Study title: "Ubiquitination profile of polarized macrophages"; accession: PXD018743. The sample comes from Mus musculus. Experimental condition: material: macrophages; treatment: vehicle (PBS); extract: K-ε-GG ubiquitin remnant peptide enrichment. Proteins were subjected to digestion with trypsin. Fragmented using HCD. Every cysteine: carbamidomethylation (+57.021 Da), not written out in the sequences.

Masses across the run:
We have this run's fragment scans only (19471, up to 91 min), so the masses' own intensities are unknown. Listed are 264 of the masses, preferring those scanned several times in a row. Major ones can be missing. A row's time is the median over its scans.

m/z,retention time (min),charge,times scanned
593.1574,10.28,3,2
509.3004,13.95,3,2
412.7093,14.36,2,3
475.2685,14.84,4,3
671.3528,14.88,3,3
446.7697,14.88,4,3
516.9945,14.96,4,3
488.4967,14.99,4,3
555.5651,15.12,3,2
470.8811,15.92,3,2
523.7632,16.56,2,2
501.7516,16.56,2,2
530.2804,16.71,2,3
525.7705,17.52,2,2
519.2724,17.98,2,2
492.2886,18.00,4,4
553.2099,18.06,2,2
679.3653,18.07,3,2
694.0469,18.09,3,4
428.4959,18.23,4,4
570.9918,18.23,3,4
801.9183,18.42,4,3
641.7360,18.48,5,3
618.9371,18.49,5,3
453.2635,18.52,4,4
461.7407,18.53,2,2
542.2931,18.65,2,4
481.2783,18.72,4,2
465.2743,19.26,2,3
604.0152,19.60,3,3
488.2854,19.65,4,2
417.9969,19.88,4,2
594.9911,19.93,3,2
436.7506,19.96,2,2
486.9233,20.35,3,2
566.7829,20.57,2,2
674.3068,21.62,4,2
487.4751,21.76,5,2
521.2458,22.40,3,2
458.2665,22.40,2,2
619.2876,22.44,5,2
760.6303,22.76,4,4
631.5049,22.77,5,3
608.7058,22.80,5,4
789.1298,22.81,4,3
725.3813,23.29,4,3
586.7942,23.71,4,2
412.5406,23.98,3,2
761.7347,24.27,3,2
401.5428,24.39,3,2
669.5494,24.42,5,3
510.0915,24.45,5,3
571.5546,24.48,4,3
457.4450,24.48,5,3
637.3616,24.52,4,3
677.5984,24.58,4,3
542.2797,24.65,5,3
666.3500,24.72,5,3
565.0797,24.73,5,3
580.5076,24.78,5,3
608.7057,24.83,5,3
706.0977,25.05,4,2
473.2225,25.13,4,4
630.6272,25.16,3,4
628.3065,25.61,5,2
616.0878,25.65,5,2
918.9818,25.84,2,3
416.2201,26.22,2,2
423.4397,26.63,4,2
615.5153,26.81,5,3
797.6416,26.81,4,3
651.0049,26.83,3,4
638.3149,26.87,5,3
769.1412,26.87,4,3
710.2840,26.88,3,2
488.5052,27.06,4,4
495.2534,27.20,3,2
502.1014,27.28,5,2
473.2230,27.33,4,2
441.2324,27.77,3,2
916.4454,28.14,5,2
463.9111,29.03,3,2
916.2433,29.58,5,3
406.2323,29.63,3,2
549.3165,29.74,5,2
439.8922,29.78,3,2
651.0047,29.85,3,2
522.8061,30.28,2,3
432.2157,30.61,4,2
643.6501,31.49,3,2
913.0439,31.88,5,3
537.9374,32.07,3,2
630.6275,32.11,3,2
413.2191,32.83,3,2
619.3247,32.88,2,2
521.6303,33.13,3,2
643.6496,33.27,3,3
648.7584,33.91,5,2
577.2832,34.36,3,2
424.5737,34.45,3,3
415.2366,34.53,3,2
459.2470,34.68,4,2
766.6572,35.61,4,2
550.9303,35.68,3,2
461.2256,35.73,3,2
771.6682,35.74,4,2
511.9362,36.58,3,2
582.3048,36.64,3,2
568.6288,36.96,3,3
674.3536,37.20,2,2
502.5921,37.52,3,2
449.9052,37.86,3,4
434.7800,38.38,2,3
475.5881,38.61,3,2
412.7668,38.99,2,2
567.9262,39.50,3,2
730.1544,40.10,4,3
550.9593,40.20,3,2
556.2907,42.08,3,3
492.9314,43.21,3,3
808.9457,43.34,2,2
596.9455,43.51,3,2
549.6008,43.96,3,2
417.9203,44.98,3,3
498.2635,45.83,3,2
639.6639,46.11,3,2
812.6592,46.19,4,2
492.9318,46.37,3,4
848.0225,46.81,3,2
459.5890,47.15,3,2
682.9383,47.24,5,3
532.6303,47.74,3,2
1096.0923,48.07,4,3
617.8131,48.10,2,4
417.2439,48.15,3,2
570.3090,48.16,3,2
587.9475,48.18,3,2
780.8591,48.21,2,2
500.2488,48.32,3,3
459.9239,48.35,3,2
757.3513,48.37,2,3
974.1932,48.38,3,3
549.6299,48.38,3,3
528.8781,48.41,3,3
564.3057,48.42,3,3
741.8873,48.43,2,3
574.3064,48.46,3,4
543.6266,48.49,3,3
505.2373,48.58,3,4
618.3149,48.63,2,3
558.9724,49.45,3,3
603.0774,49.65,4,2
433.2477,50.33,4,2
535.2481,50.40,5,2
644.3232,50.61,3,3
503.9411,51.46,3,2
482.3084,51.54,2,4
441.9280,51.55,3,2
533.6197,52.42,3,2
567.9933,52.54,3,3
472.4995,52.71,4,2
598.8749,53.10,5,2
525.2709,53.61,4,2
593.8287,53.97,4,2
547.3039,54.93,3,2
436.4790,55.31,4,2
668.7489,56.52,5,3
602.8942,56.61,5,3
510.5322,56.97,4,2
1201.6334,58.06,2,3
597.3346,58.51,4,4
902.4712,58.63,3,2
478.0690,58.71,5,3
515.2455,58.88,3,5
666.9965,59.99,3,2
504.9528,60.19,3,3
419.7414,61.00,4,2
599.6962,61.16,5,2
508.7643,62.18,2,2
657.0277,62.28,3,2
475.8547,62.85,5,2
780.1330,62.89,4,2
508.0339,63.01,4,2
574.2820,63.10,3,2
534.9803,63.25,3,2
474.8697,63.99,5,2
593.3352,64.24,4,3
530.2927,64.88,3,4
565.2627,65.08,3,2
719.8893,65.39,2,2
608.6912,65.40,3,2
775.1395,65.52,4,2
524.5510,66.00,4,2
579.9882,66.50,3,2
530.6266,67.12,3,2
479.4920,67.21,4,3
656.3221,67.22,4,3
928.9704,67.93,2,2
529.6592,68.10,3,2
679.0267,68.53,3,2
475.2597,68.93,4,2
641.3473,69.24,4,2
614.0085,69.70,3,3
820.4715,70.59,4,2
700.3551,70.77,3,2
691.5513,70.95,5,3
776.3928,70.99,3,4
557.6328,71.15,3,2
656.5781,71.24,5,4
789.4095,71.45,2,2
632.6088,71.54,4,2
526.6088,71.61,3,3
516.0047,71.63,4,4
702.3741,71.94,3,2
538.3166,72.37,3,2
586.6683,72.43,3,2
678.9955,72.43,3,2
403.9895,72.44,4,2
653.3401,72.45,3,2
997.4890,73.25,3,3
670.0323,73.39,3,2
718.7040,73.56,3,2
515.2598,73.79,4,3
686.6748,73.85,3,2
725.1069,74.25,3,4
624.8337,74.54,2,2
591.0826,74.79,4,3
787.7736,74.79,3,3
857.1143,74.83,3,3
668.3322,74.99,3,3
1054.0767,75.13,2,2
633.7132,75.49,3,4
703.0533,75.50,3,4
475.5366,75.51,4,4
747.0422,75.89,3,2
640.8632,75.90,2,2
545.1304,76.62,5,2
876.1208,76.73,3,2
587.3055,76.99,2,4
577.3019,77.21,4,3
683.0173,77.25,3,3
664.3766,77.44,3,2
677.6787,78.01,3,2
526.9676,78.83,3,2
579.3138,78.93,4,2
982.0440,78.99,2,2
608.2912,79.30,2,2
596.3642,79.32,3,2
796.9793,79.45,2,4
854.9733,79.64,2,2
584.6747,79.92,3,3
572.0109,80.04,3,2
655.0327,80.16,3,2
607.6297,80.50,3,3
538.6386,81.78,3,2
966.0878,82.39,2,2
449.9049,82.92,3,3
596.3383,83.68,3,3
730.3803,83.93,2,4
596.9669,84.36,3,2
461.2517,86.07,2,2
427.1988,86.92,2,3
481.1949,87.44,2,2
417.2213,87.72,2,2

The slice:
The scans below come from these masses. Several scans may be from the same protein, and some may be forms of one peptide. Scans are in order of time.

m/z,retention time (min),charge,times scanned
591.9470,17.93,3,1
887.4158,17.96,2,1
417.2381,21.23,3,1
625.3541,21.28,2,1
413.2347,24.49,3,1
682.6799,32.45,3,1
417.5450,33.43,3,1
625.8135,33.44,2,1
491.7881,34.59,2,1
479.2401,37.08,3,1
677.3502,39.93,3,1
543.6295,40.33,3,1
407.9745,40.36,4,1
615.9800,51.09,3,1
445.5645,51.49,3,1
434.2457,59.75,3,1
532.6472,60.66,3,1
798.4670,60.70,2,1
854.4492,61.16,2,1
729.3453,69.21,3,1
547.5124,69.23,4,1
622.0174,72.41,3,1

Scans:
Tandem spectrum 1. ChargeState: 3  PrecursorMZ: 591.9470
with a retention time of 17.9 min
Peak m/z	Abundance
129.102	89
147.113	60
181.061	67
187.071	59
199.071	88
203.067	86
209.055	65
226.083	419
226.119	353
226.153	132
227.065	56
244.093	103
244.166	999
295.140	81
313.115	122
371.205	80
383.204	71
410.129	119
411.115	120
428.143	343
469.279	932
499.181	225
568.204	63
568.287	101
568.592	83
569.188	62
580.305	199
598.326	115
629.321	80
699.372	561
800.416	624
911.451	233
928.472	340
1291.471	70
Proposed peptides:
- ENSDASK(gg)QTTEPQPK: confident, 99%
From: Neutrophil cytosol factor 2 (Ncf2, O70145)
Identified fragments: 244.166 -> y2; 469.279 -> y4; 800.416 -> y7; 699.372 -> y6; 226.083 -> b2-H2O; 226.119 -> int. PQ; 428.143 -> b4-H2O; 928.472 -> y8; 911.451 -> y8-NH3; 499.181 -> b5-H2O; 580.305 -> y5-H2O; 226.153 -> y2-H2O; 313.115 -> b3-H2O; 598.326 -> y5; 244.093 -> b2; 129.102 -> y1-H2O; 203.067 -> int. SD; 371.205 -> int. K(gg)Q; 629.321 -> y10²⁺; 147.113 -> y1; 187.071 -> int. DA; 227.065 -> b2-NH3

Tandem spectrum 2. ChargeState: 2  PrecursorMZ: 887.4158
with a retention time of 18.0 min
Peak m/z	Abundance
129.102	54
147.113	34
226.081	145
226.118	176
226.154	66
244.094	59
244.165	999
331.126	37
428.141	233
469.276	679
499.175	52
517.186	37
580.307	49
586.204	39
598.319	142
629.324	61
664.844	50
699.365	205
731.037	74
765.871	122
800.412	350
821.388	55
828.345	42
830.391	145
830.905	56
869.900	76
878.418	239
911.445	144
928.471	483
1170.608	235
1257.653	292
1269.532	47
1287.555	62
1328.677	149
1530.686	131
The same neutral mass as scan 1, at another charge and at about the same time. Recurring here: that scan's y1, y2, y4, y5, y6, y7, y8 and y10²⁺.
Proposed peptides:
- ENSDASK(gg)QTTEPQPK: confident, 99%
From: Neutrophil cytosol factor 2 (Ncf2, O70145)
Identified fragments: 244.165 -> y2; 469.276 -> y4; 928.471 -> y8; 800.412 -> y7; 1257.653 -> y10; 878.418 -> prec-H2O²⁺; 1170.608 -> y9; 428.141 -> b4-H2O; 699.365 -> y6; 226.118 -> int. PQ; 1328.677 -> y11; 226.081 -> b2-H2O; 911.445 -> y8-NH3; 598.319 -> y5; 765.871 -> y13²⁺; 226.154 -> y2-H2O; 1287.555 -> b11-H2O; 629.324 -> y10²⁺; 244.094 -> b2; 129.102 -> y1-H2O; 499.175 -> b5-H2O; 664.844 -> y11²⁺; 580.307 -> y5-H2O; 828.345 -> b7-H2O; 586.204 -> b6-H2O; 517.186 -> b5; 331.126 -> b3; 147.113 -> y1

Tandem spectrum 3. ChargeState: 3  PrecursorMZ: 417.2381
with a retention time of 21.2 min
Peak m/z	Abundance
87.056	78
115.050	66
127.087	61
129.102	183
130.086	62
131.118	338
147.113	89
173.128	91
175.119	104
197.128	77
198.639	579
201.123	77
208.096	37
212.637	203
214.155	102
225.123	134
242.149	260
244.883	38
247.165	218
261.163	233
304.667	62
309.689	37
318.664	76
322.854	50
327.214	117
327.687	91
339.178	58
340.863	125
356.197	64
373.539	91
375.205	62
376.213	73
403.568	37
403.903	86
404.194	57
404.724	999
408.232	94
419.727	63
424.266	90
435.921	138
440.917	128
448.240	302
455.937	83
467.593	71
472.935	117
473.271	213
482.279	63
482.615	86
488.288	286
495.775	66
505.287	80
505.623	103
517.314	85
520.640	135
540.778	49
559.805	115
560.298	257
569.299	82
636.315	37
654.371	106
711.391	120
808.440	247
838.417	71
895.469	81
Proposed peptides:
- LQLSPGHK(gg)QK: confident, 99%
From: Neutrophil cytosol factor 2 (Ncf2, O70145)
Identified fragments: 404.724 -> y6²⁺; 448.240 -> y7²⁺; 242.149 -> b2; 560.298 -> y9-NH3²⁺; 808.440 -> y6; 129.102 -> y1-H2O; 225.123 -> b2-NH3; 711.391 -> y5; 559.805 -> y9-H2O²⁺; 654.371 -> y4; 214.155 -> a2; 327.687 -> y4²⁺; 147.113 -> y1; 517.314 -> y3; 895.469 -> y7; 495.775 -> y8-H2O²⁺; 356.197 -> y5²⁺; 130.086 -> y1-NH3

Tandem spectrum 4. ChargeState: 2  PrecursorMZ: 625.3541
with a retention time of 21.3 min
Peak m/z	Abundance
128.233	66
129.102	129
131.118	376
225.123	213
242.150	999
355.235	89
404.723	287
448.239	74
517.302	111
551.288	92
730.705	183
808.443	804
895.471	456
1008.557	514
Same neutral mass as scan 3, at another charge and at about the same time. The peaks in common include scan 3's b2, y3, y6, y6²⁺, y7 and y7²⁺.
Proposed peptides:
- LQLSPGHK(gg)QK: fairly confident, 90%
From: Neutrophil cytosol factor 2 (Ncf2, O70145)
Identified fragments: 242.150 -> b2; 808.443 -> y6; 1008.557 -> y8; 895.471 -> y7; 404.723 -> y6²⁺; 225.123 -> b2-NH3; 129.102 -> y1-H2O; 517.302 -> y3; 355.235 -> b3; 448.239 -> y7²⁺

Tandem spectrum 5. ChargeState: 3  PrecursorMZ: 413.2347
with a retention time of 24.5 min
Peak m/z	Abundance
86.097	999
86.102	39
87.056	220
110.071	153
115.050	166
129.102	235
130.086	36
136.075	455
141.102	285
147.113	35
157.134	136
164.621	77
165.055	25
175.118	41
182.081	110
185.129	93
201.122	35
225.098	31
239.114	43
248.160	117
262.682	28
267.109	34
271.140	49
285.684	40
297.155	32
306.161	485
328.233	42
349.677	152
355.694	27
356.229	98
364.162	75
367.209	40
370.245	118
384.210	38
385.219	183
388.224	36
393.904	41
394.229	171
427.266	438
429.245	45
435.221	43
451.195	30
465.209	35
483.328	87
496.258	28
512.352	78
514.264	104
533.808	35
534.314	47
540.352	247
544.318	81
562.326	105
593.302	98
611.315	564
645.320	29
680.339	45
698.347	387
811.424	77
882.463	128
Proposed peptides:
- K(gg)LALSPEHTK: confident, 99%
From: Neutrophil cytosol factor 2 (Ncf2, O70145)
Identified fragments: 86.097 -> immonium L/I; 611.315 -> y5; 306.161 -> y5²⁺; 427.266 -> b3; 698.347 -> y6; 540.352 -> b4; 129.102 -> y1-H2O; 385.219 -> y3; 110.071 -> immonium H; 349.677 -> y6²⁺; 157.134 -> int. LA-CO; 882.463 -> y8; 248.160 -> y2; 514.264 -> y4; 593.302 -> y5-H2O; 356.229 -> b2; 185.129 -> int. LA; 512.352 -> a4; 811.424 -> y7; 364.162 -> int. PEH; 680.339 -> y6-H2O; 239.114 -> int. HT; 328.233 -> a2; 367.209 -> y3-H2O; 130.086 -> y1-NH3; 201.122 -> int. LS; 147.113 -> y1; 465.209 -> int. PEHT; 267.109 -> int. EH; 297.155 -> y5-H2O²⁺; 451.195 -> int. SPEH

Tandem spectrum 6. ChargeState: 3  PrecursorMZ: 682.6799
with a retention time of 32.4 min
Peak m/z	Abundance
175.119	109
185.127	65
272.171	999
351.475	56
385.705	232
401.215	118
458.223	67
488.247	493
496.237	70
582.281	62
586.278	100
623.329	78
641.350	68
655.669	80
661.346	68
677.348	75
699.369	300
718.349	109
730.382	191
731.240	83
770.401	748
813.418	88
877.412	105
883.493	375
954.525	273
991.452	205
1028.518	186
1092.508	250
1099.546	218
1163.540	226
Proposed peptides:
- KAEEQLALATNM(ox)K(gg)SEPR: confident, 99%
From: Neutrophil cytosol factor 2 (Ncf2, O70145)
Identified fragments: 272.171 -> y2; 770.401 -> b7; 488.247 -> y4; 883.493 -> b8; 699.369 -> b6; 954.525 -> b9; 1092.508 -> y8; 385.705 -> b7²⁺; 1163.540 -> y9; 1099.546 -> y9-CH4SO; 991.452 -> y7; 730.382 -> y5; 401.215 -> y3; 175.119 -> y1; 877.412 -> y6; 586.278 -> b5; 813.418 -> y6-CH4SO; 496.237 -> y7²⁺; 661.346 -> prec-CH4SO³⁺; 458.223 -> b4; 185.127 -> int. LA; 582.281 -> y9²⁺

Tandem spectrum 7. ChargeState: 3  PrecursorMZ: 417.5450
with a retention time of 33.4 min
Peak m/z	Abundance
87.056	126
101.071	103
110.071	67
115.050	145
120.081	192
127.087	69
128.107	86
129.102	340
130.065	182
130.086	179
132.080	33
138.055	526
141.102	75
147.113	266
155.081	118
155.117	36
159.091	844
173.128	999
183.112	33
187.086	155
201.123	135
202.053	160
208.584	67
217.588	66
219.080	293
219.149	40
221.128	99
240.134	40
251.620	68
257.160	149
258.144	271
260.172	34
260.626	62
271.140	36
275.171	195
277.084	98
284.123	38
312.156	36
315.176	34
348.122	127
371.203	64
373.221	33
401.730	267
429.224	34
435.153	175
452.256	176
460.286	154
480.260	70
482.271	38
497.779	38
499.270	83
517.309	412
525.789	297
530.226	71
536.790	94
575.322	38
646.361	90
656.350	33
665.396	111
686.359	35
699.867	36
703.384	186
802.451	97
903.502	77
Proposed peptides:
- AM(ox)ESIWK(gg)QK: confident, 99%
From: Neutrophil cytosol factor 2 (Ncf2, O70145)
Identified fragments: 159.091 -> immonium W; 517.309 -> y3; 129.102 -> y1-H2O; 219.080 -> b2; 258.144 -> y2-NH3; 147.113 -> y1; 275.171 -> y2; 703.384 -> y4; 130.086 -> y1-NH3; 452.256 -> y6²⁺; 435.153 -> b4; 257.160 -> y2-H2O; 348.122 -> b3; 155.081 -> b2-CH4SO; 101.071 -> immonium Q; 903.502 -> y6; 530.226 -> b5-H2O; 284.123 -> b3-CH4SO; 686.359 -> y4-NH3

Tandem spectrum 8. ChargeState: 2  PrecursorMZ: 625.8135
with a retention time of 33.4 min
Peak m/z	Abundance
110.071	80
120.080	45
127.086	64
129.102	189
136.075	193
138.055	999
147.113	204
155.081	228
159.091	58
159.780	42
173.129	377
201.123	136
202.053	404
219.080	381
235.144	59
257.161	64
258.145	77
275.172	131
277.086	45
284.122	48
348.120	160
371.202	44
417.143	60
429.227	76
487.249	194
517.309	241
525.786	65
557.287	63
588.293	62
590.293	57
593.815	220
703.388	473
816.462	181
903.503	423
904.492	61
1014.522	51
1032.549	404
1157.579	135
Same neutral mass as scan 7, in a different charge state and at about the same time. Shared peaks include scan 7's b2, b3, y1, y2, y3, y4 and y6.
Proposed peptides:
- AM(ox)ESIWK(gg)QK: confident, 99%
From: Neutrophil cytosol factor 2 (Ncf2, O70145)
Identified fragments: 703.388 -> y4; 903.503 -> y6; 1032.549 -> y7; 219.080 -> b2; 173.129 -> int. SI-CO; 517.309 -> y3; 155.081 -> b2-CH4SO; 593.815 -> prec-CH4SO²⁺; 147.113 -> y1; 129.102 -> y1-H2O; 816.462 -> y5; 348.120 -> b3; 201.123 -> int. SI; 275.172 -> y2; 258.145 -> y2-NH3; 429.227 -> int. WK(gg); 257.161 -> y2-H2O; 417.143 -> b4-H2O; 159.091 -> immonium W; 590.293 -> y8²⁺; 284.122 -> b3-CH4SO; 277.086 -> int. M(ox)E; 371.202 -> int. K(gg)Q

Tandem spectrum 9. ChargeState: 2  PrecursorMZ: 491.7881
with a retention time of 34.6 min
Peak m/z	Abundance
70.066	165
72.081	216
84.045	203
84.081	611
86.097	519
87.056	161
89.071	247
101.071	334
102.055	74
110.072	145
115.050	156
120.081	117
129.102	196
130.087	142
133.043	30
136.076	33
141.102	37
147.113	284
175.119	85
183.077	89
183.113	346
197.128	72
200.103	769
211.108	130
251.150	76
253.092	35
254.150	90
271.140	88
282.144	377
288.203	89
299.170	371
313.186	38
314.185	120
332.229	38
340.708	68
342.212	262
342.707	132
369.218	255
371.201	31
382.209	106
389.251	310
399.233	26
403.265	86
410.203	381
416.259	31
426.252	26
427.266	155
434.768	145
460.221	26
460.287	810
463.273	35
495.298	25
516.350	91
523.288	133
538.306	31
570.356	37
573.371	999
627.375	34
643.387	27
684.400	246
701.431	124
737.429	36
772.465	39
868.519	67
Proposed peptides:
- (pyro)-QVAQLAK(gg)K: confident, 99%
From: Neutrophil cytosol factor 2 (Ncf2, O70145)
Identified fragments: 573.371 -> y4; 460.287 -> y3; 200.103 -> int. AQ; 84.081 -> immonium K-NH3; 86.097 -> immonium L/I; 410.203 -> b4; 282.144 -> b3; 299.170 -> int. VAQ; 183.113 -> a2; 101.071 -> immonium Q; 389.251 -> y2; 147.113 -> y1; 684.400 -> y5-NH3; 72.081 -> immonium V; 84.045 -> a1; 129.102 -> y1-H2O; 427.266 -> int. LAK(gg); 130.087 -> y1-NH3; 523.288 -> b5; 342.707 -> y5-NH3²⁺; 211.108 -> b2; 701.431 -> y5; 382.209 -> a4; 254.150 -> a3; 772.465 -> y6; 313.186 -> int. AQL

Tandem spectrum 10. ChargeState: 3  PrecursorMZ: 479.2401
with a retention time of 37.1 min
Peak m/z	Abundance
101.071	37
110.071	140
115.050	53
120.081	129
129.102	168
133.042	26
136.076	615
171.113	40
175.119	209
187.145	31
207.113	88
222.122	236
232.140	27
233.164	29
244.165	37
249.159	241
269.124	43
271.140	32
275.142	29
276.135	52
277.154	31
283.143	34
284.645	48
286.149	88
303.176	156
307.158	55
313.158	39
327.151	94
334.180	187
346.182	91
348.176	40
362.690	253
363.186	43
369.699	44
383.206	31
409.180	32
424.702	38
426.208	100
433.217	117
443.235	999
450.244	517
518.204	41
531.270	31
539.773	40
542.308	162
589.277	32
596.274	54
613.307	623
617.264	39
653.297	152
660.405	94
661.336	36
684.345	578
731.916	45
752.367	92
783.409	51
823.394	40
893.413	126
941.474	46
Proposed peptides:
- DK(gg)HSAVAYFQR: confident, 99%
From: Neutrophil cytosol factor 2 (Ncf2, O70145)
Identified fragments: 613.307 -> y4; 136.076 -> immonium Y; 684.345 -> y5; 450.244 -> y3; 175.119 -> y1; 303.176 -> y2; 653.297 -> b5; 110.071 -> immonium H; 120.081 -> immonium F; 433.217 -> y3-NH3; 327.151 -> b5²⁺; 752.367 -> b6; 286.149 -> y2-NH3; 307.158 -> y4²⁺; 596.274 -> y4-NH3; 276.135 -> int. FQ; 783.409 -> y6; 941.474 -> y8; 823.394 -> b7; 171.113 -> int. AV; 539.773 -> y9²⁺; 101.071 -> immonium Q

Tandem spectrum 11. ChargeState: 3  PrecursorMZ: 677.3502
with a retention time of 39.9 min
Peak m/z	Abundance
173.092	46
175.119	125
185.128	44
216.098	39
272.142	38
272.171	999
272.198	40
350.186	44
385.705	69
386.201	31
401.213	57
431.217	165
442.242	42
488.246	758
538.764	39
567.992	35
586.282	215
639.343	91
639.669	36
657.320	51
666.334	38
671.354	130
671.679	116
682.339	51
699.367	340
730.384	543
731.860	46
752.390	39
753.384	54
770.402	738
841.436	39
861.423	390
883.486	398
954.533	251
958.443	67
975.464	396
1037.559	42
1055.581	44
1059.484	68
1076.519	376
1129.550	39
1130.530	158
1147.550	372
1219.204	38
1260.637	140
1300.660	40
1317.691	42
Relative to scan 6, the neutral mass is about 15.99 Da lighter. Shared peaks include scan 6's b7²⁺, b8, b9, y1, y2, y3, y4 and y5. Moved by the same mass: scan 6's y6 to 861.423, y7 to 975.464, y8 to 1076.519, y9 to 1147.550.
Proposed peptides:
- KAEEQLALATNMK(gg)SEPR: confident, 99%
From: Neutrophil cytosol factor 2 (Ncf2, O70145)
Identified fragments: 272.171 -> y2; 488.246 -> y4; 770.402 -> b7; 730.384 -> y5; 883.486 -> b8; 975.464 -> y7; 861.423 -> y6; 1076.519 -> y8; 1147.550 -> y9; 699.367 -> b6; 954.533 -> b9; 586.282 -> b5; 431.217 -> y6²⁺; 1130.530 -> y9-NH3; 1260.637 -> y10; 175.119 -> y1; 671.679 -> prec-NH3³⁺; 385.705 -> b7²⁺; 1059.484 -> y8-NH3; 958.443 -> y7-NH3; 401.213 -> y3; 753.384 -> b7-NH3; 682.339 -> b6-NH3; 173.092 -> int. AT; 350.186 -> b6²⁺; 185.128 -> int. LA; 1055.581 -> b10; 1037.559 -> b10-H2O; 442.242 -> b8²⁺; 1300.660 -> b12; 752.390 -> b7-H2O; 216.098 -> int. TN; 538.764 -> y8²⁺; 1129.550 -> y9-H2O; 666.334 -> y11²⁺

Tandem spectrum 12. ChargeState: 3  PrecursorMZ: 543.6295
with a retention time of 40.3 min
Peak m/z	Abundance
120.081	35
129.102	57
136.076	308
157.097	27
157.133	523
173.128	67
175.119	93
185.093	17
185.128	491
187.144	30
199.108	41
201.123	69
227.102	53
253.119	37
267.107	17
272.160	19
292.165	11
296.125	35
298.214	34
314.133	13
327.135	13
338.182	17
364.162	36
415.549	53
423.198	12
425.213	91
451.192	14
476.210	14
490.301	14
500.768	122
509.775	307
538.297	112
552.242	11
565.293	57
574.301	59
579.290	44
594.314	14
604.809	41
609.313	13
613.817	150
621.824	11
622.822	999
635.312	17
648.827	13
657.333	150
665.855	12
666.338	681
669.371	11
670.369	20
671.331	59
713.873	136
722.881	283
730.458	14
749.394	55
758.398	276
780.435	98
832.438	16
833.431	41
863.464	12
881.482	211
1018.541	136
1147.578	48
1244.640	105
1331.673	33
Proposed peptides:
- LALSPEHTK(gg)LSYR: confident, 99%
From: Neutrophil cytosol factor 2 (Ncf2, O70145)
Identified fragments: 622.822 -> y9²⁺; 666.338 -> y10²⁺; 157.133 -> a2; 185.128 -> b2; 136.076 -> immonium Y; 509.775 -> y7²⁺; 722.881 -> y11²⁺; 758.398 -> y12²⁺; 881.482 -> y6; 657.333 -> y10-H2O²⁺; 613.817 -> y9-H2O²⁺; 713.873 -> y11-H2O²⁺; 1018.541 -> y7; 500.768 -> y7-H2O²⁺; 538.297 -> y4; 1244.640 -> y9; 780.435 -> y5; 175.119 -> y1; 425.213 -> y3; 201.123 -> int. LS; 173.128 -> int. LS-CO; 574.301 -> y8²⁺; 565.293 -> y8-H2O²⁺; 749.394 -> y12-H2O²⁺; 227.102 -> int. PE; 1147.578 -> y8; 199.108 -> int. PE-CO; 364.162 -> int. PEH; 296.125 -> int. SPE-H2O; 298.214 -> b3; 1331.673 -> y10; 157.097 -> int. SP-CO; 272.160 -> int. ALS; 267.107 -> int. EH; 338.182 -> y2; 185.093 -> int. SP; 451.192 -> int. SPEH; 314.133 -> int. SPE

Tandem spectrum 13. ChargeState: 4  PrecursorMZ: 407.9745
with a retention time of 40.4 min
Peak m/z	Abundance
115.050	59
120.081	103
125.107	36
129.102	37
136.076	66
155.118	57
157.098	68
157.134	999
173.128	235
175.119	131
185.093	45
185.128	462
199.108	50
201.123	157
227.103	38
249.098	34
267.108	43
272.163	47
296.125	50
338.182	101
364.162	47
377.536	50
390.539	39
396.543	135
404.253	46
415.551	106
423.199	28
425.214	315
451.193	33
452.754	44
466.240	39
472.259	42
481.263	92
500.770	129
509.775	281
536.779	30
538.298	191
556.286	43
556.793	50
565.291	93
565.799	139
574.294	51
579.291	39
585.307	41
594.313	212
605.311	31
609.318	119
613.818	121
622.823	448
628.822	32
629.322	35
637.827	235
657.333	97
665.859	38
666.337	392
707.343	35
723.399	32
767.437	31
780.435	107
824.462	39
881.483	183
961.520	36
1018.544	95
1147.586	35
Same neutral mass as scan 12, in a different charge state and at about the same time. Shared peaks include that scan's y5, y6, y7, y7²⁺, y8, y8²⁺, y9²⁺ and y10²⁺.
Proposed peptides:
- LALSPEHTK(gg)LSYR: confident, 99%
From: Neutrophil cytosol factor 2 (Ncf2, O70145)
Identified fragments: 157.134 -> a2; 185.128 -> b2; 622.823 -> y9²⁺; 666.337 -> y10²⁺; 425.214 -> y3; 509.775 -> y7²⁺; 173.128 -> int. LS-CO; 538.298 -> y4; 881.483 -> y6; 201.123 -> int. LS; 175.119 -> y1; 500.770 -> y7-H2O²⁺; 613.818 -> y9-H2O²⁺; 780.435 -> y5; 415.551 -> y9³⁺; 338.182 -> y2; 657.333 -> y10-H2O²⁺; 1018.544 -> y7; 565.291 -> y8-H2O²⁺; 157.098 -> int. SP-CO; 136.076 -> immonium Y; 574.294 -> y8²⁺; 199.108 -> int. PE-CO; 272.163 -> int. ALS; 364.162 -> int. PEH; 185.093 -> int. SP; 267.108 -> int. EH; 227.103 -> int. PE; 707.343 -> int. PEHTK(gg); 1147.586 -> y8; 249.098 -> int. EH-H2O; 451.193 -> int. SPEH

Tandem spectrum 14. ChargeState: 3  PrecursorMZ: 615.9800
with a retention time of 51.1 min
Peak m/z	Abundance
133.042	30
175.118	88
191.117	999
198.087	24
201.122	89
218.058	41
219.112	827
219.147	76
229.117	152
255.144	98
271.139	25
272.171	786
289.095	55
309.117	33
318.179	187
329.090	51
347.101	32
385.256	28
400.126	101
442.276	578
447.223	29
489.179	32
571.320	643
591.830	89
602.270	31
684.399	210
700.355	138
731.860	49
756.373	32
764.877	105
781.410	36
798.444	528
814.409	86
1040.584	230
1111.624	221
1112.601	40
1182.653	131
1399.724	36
Proposed peptides:
- AFVEGCAAK(gg)NLEGIPR: confident, 99%
From: Neutrophil cytosol factor 2 (Ncf2, O70145)
Identified fragments: 191.117 -> a2; 219.112 -> b2; 272.171 -> y2; 571.320 -> y5; 442.276 -> y4; 798.444 -> y7; 1040.584 -> y8; 1111.624 -> y9; 684.399 -> y6; 318.179 -> b3; 229.117 -> int. VE; 700.355 -> y12²⁺; 1182.653 -> y10; 764.877 -> y13²⁺; 255.144 -> y2-NH3; 201.122 -> int. VE-CO; 591.830 -> y10²⁺; 175.118 -> y1; 814.409 -> y14²⁺; 289.095 -> int. GCA; 329.090 -> int. EGC-H2O; 218.058 -> int. GC; 1399.724 -> y12; 781.410 -> y7-NH3; 347.101 -> int. EGC; 756.373 -> y13-NH3²⁺; 133.042 -> immonium C(cam); 447.223 -> b4; 385.256 -> y3

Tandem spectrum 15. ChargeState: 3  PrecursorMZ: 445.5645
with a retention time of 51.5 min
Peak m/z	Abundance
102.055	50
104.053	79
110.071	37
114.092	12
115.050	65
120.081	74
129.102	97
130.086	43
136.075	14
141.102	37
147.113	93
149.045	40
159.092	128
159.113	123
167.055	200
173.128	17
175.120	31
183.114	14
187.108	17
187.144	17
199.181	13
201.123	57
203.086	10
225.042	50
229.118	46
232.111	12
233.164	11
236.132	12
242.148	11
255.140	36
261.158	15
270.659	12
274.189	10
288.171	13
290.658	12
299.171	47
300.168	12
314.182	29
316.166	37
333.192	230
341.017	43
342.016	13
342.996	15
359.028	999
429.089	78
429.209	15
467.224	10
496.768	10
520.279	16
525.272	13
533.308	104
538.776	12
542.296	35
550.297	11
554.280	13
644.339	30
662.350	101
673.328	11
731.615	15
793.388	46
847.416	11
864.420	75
Proposed peptides:
- IDK(gg)AMESIWK: confident, 99%
From: Neutrophil cytosol factor 2 (Ncf2, O70145)
Identified fragments: 333.192 -> y2; 159.092 -> immonium W; 533.308 -> y4; 662.350 -> y5; 129.102 -> y1-H2O; 147.113 -> y1; 104.053 -> immonium M; 864.420 -> y7; 201.123 -> a2; 102.055 -> immonium E; 793.388 -> y6; 229.118 -> b2; 130.086 -> y1-NH3; 316.166 -> y2-NH3; 542.296 -> b4; 644.339 -> y5-H2O; 429.209 -> int. DK(gg)A; 525.272 -> b4-NH3; 236.132 -> b3²⁺; 673.328 -> b5

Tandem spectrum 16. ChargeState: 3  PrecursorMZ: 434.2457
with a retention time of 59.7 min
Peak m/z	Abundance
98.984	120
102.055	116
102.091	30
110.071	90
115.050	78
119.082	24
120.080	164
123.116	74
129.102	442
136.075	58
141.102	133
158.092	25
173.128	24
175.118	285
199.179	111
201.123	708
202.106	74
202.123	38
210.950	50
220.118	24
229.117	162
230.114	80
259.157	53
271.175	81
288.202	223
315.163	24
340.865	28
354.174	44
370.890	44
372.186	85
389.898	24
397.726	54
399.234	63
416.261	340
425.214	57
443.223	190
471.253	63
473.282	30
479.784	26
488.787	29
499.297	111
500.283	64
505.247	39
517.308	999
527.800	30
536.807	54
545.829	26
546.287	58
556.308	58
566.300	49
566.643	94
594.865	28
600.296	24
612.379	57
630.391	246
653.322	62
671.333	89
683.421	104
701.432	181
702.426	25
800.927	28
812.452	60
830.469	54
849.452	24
Proposed peptides:
- DLK(gg)EALTQLR: confident, 99%
From: Neutrophil cytosol factor 2 (Ncf2, O70145)
Identified fragments: 517.308 -> y4; 201.123 -> a2; 416.261 -> y3; 175.118 -> y1; 630.391 -> y5; 288.202 -> y2; 443.223 -> int. K(gg)EA; 701.432 -> y6; 229.117 -> b2; 102.055 -> immonium E; 499.297 -> y4-H2O; 683.421 -> y6-H2O; 671.333 -> b5; 372.186 -> int. K(gg)E; 271.175 -> y2-NH3; 230.114 -> int. TQ; 500.283 -> y4-NH3; 399.234 -> y3-NH3; 471.253 -> b3; 653.322 -> b5-H2O; 812.452 -> y7-H2O; 556.308 -> int. LK(gg)EA; 425.214 -> int. K(gg)EA-H2O; 612.379 -> y5-H2O; 536.807 -> y8²⁺; 830.469 -> y7; 259.157 -> y4²⁺; 354.174 -> int. K(gg)E-H2O; 527.800 -> y8-H2O²⁺; 158.092 -> y1-NH3; 600.296 -> b4

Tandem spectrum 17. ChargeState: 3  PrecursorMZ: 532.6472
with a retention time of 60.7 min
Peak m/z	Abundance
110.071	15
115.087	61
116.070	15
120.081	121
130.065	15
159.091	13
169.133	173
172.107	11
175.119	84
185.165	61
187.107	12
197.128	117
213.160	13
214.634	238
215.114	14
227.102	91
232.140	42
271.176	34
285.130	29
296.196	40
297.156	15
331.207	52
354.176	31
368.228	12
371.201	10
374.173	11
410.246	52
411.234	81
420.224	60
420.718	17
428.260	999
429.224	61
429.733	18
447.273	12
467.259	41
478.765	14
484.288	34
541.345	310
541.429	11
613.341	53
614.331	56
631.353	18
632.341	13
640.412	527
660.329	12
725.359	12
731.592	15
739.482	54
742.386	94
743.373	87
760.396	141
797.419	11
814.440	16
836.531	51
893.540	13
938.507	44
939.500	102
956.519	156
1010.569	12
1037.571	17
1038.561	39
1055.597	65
Proposed peptides:
- QK(gg)LFEPVVIPVGR: confident, 99%
From: Neutrophil cytosol factor 2 (Ncf2, O70145)
Identified fragments: 428.260 -> y4; 640.412 -> y6; 541.345 -> y5; 214.634 -> y4²⁺; 169.133 -> int. PV-CO; 956.519 -> b7; 760.396 -> b5; 120.081 -> immonium F; 197.128 -> int. PV; 939.500 -> b7-NH3; 742.386 -> b5-H2O; 227.102 -> int. EP; 743.373 -> b5-NH3; 175.119 -> y1; 411.234 -> y4-NH3; 185.165 -> int. VI-CO; 429.224 -> b6²⁺; 420.224 -> b6-H2O²⁺; 614.331 -> b4-NH3; 739.482 -> y7; 613.341 -> b4-H2O; 331.207 -> y3; 836.531 -> y8; 938.507 -> b7-H2O; 232.140 -> y2; 467.259 -> b3-NH3; 296.196 -> int. PVV; 1038.561 -> b8-NH3; 484.288 -> b3; 271.176 -> y5²⁺; 354.176 -> b2-NH3; 631.353 -> b4; 420.718 -> b6-NH3²⁺; 1037.571 -> b8-H2O; 478.765 -> b7²⁺; 215.114 -> y2-NH3; 632.341 -> int. K(gg)LFE; 213.160 -> int. VI; 374.173 -> int. FEP; 371.201 -> b2

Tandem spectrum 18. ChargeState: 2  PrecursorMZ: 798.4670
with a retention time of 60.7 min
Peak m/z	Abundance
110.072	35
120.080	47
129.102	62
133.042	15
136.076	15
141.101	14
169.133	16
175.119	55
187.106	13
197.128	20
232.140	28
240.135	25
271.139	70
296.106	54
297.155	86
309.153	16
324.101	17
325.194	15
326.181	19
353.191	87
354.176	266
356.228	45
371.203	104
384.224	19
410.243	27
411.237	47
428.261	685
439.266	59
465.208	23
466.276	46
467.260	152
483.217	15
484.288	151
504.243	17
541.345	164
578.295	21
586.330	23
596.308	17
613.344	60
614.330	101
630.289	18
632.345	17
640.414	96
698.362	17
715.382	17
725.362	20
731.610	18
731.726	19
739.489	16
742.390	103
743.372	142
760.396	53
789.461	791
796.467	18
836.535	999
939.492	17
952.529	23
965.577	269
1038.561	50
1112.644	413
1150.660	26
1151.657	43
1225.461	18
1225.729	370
Same neutral mass as scan 17, in a different charge state and at about the same time. Shared peaks include that scan's b3, b5, y1, y2, y4, y5, y6 and y8.
Proposed peptides:
- QK(gg)LFEPVVIPVGR: confident, 99%
From: Neutrophil cytosol factor 2 (Ncf2, O70145)
Identified fragments: 836.535 -> y8; 789.461 -> prec-H2O²⁺; 428.261 -> y4; 1112.644 -> y10; 1225.729 -> y11; 965.577 -> y9; 354.176 -> b2-NH3; 541.345 -> y5; 467.260 -> b3-NH3; 484.288 -> b3; 743.372 -> b5-NH3; 371.203 -> b2; 742.390 -> b5-H2O; 614.330 -> b4-NH3; 640.414 -> y6; 353.191 -> b2-H2O; 613.344 -> b4-H2O; 175.119 -> y1; 760.396 -> b5; 1038.561 -> b8-NH3; 411.237 -> y4-NH3; 120.080 -> immonium F; 466.276 -> b3-H2O; 356.228 -> int. K(gg)L; 232.140 -> y2; 1150.660 -> b9-H2O; 197.128 -> int. PV; 939.492 -> b7-NH3; 169.133 -> int. PV-CO

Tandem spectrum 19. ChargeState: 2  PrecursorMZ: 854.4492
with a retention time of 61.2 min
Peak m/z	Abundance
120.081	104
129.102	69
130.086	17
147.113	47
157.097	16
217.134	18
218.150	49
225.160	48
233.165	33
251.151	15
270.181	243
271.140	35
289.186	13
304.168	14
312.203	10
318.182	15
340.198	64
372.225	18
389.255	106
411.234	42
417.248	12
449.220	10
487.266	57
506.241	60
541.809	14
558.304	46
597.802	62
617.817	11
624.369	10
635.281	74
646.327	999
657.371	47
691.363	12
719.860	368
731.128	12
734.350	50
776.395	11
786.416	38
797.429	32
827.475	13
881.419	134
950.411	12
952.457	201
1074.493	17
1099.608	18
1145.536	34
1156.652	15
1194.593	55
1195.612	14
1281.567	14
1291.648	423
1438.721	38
Proposed peptides:
- VGIFPK(gg)AFVEGCAAK: confident, 99%
From: Neutrophil cytosol factor 2 (Ncf2, O70145)
Identified fragments: 646.327 -> y11²⁺; 1291.648 -> y11; 719.860 -> y12²⁺; 270.181 -> b3; 952.457 -> y9; 881.419 -> y8; 389.255 -> a4; 120.081 -> immonium F; 635.281 -> y6; 129.102 -> a2; 340.198 -> int. PK(gg); 597.802 -> y10²⁺; 506.241 -> y5; 487.266 -> int. FPK(gg); 1194.593 -> y10; 734.350 -> y7; 218.150 -> y2; 657.371 -> int. PK(gg)AFV; 147.113 -> y1; 558.304 -> int. FPK(gg)A; 411.234 -> int. PK(gg)A; 1438.721 -> y12; 786.416 -> int. PK(gg)AFVE; 130.086 -> y1-NH3; 157.097 -> b2; 318.182 -> int. GIF; 827.475 -> b7; 289.186 -> y3; 417.248 -> b4; 312.203 -> int. PK(gg)-CO; 449.220 -> y4

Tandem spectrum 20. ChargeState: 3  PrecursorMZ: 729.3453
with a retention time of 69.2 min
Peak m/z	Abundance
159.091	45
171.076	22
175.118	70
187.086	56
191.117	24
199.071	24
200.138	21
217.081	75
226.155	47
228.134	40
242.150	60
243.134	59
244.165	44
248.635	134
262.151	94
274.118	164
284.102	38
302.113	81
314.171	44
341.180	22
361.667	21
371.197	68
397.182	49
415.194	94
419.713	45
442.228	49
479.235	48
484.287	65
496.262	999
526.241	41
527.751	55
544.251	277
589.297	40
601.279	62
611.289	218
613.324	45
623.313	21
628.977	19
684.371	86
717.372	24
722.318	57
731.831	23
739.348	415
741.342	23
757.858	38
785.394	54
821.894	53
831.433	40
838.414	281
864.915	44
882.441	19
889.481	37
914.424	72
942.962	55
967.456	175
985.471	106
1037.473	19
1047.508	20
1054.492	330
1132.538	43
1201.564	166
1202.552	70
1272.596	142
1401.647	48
Proposed peptides:
- DWK(gg)GALEAFSEVQDPHSR: confident, 99%
From: Neutrophil cytosol factor 2 (Ncf2, O70145)
Identified fragments: 496.262 -> y4; 739.348 -> y6; 1054.492 -> y9; 838.414 -> y7; 544.251 -> b3; 611.289 -> y5; 967.456 -> y8; 1201.564 -> y10; 274.118 -> a2; 1272.596 -> y11; 248.635 -> y4²⁺; 985.471 -> b8; 262.151 -> y2; 302.113 -> b2; 217.081 -> int. SE; 175.118 -> y1; 1202.552 -> b10-NH3; 484.287 -> int. K(gg)GAL; 601.279 -> b4; 242.150 -> int. GAL; 243.134 -> int. LE; 722.318 -> y6-NH3; 527.751 -> y9²⁺; 942.962 -> y16²⁺; 785.394 -> b6; 821.894 -> y15²⁺; 479.235 -> y4-NH3; 1401.647 -> y12; 159.091 -> immonium W; 419.713 -> y7²⁺; 314.171 -> int. ALE; 1132.538 -> b9; 526.241 -> b3-H2O; 228.134 -> int. VQ; 757.858 -> y13²⁺; 284.102 -> b2-H2O; 199.071 -> int. SE-H2O; 200.138 -> int. VQ-CO; 361.667 -> y6-NH3²⁺; 1037.473 -> y9-NH3; 628.977 -> y16³⁺

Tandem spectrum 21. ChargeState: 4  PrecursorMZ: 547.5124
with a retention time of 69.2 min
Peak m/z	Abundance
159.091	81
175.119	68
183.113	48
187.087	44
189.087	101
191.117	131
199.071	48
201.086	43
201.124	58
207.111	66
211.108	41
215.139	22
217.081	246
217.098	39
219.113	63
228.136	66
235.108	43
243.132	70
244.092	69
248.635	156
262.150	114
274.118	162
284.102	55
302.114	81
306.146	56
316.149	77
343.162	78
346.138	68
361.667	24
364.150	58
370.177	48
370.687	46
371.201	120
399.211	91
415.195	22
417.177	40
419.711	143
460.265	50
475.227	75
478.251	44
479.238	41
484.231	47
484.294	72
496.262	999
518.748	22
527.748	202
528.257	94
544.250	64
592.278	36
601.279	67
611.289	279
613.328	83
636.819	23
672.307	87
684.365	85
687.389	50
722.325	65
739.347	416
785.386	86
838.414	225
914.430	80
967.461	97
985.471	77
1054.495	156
Proposed peptides:
- DWK(gg)GALEAFSEVQDPHSR isolated at M+1: confident, 99%
From: Neutrophil cytosol factor 2 (Ncf2, O70145)
Identified fragments: 496.262 -> y4; 739.347 -> y6; 611.289 -> y5; 217.081 -> int. SE; 838.414 -> y7; 527.748 -> y9²⁺; 274.118 -> a2; 1054.495 -> y9; 248.635 -> y4²⁺; 419.711 -> y7²⁺; 191.117 -> int. AF-CO; 371.201 -> int. K(gg)GA; 262.150 -> y2; 189.087 -> int. SE-CO; 967.461 -> y8; 399.211 -> y3; 672.307 -> b5; 785.386 -> b6; 159.091 -> immonium W; 302.114 -> b2; 914.430 -> b7; 343.162 -> int. VQD; 985.471 -> b8; 316.149 -> int. SEV; 475.227 -> y8-H2O²⁺; 243.132 -> int. LE; 244.092 -> int. QD; 175.119 -> y1; 346.138 -> int. FSE-H2O; 601.279 -> b4; 207.111 -> int. FS-CO; 228.136 -> int. VQ; 722.325 -> y6-NH3; 544.250 -> b3; 219.113 -> int. AF; 364.150 -> int. FSE; 306.146 -> y5²⁺; 284.102 -> b2-H2O; 199.071 -> int. SE-H2O; 370.177 -> y6²⁺; 484.231 -> y8²⁺; 478.251 -> y4-H2O; 235.108 -> int. FS; 201.086 -> int. EA; 479.238 -> y4-NH3; 217.098 -> int. FS-H2O; 592.278 -> y10-H2O²⁺; 361.667 -> y6-NH3²⁺; 518.748 -> y9-H2O²⁺; 215.139 -> int. LE-CO

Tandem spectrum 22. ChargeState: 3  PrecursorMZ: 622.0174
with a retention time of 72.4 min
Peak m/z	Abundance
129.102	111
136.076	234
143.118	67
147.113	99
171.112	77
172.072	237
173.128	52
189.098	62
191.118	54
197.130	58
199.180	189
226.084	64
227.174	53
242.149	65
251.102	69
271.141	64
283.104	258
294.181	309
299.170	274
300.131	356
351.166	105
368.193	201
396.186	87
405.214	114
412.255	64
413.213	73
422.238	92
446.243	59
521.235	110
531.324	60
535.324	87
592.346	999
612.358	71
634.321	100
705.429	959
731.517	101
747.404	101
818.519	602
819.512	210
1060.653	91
Proposed peptides:
- GNQLIDYK(gg)ILGLQFK: confident, 99%
From: Neutrophil cytosol factor 2 (Ncf2, O70145)
Identified fragments: 592.346 -> y5; 705.429 -> y6; 818.519 -> y7; 300.131 -> b3; 294.181 -> y2; 299.170 -> int. GLQ; 283.104 -> b3-NH3; 172.072 -> b2; 136.076 -> immonium Y; 199.180 -> int. LI-CO; 405.214 -> y3-NH3; 129.102 -> y1-H2O; 521.235 -> int. DYK(gg); 634.321 -> int. IDYK(gg); 147.113 -> y1; 422.238 -> y3; 1060.653 -> y8; 535.324 -> y4; 396.186 -> b4-NH3; 171.112 -> int. LG; 413.213 -> b4; 612.358 -> y9²⁺; 143.118 -> int. LG-CO; 242.149 -> int. QL; 412.255 -> int. LGLQ; 446.243 -> int. GLQF; 227.174 -> int. LI

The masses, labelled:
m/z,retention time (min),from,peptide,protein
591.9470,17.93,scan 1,ENSDASK(gg)QTTEPQPK,Ncf2
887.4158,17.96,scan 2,ENSDASK(gg)QTTEPQPK,Ncf2
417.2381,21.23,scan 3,LQLSPGHK(gg)QK,Ncf2
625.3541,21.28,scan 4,LQLSPGHK(gg)QK,Ncf2
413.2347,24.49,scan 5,K(gg)LALSPEHTK,Ncf2
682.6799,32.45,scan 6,KAEEQLALATNM(ox)K(gg)SEPR,Ncf2
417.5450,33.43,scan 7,AM(ox)ESIWK(gg)QK,Ncf2
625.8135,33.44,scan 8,AM(ox)ESIWK(gg)QK,Ncf2
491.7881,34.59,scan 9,(pyro)-QVAQLAK(gg)K,Ncf2
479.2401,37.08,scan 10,DK(gg)HSAVAYFQR,Ncf2
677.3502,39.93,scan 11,KAEEQLALATNMK(gg)SEPR,Ncf2
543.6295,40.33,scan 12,LALSPEHTK(gg)LSYR,Ncf2
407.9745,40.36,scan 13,LALSPEHTK(gg)LSYR,Ncf2
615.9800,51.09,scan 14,AFVEGCAAK(gg)NLEGIPR,Ncf2
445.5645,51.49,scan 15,IDK(gg)AMESIWK,Ncf2
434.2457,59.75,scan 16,DLK(gg)EALTQLR,Ncf2
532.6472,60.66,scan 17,QK(gg)LFEPVVIPVGR,Ncf2
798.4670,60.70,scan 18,QK(gg)LFEPVVIPVGR,Ncf2
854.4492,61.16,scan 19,VGIFPK(gg)AFVEGCAAK,Ncf2
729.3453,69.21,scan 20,DWK(gg)GALEAFSEVQDPHSR,Ncf2
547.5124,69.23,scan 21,DWK(gg)GALEAFSEVQDPHSR isolated at M+1,Ncf2
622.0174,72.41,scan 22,GNQLIDYK(gg)ILGLQFK,Ncf2

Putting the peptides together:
- Scans 1, 2, 3, 4, 5, 6, 7, 8, 9, 10, 11, 12, 13, 14, 15, 16, 17, 18, 19, 20, 21 and 22: 15 peptides of Neutrophil cytosol factor 2 (Ncf2, O70145). These scans cover residues 21-38, 67-77, 93-117, 139-155, 159-181, 189-196, 329-338, 381-394, 442-456 and 502-523 of its 525 residues.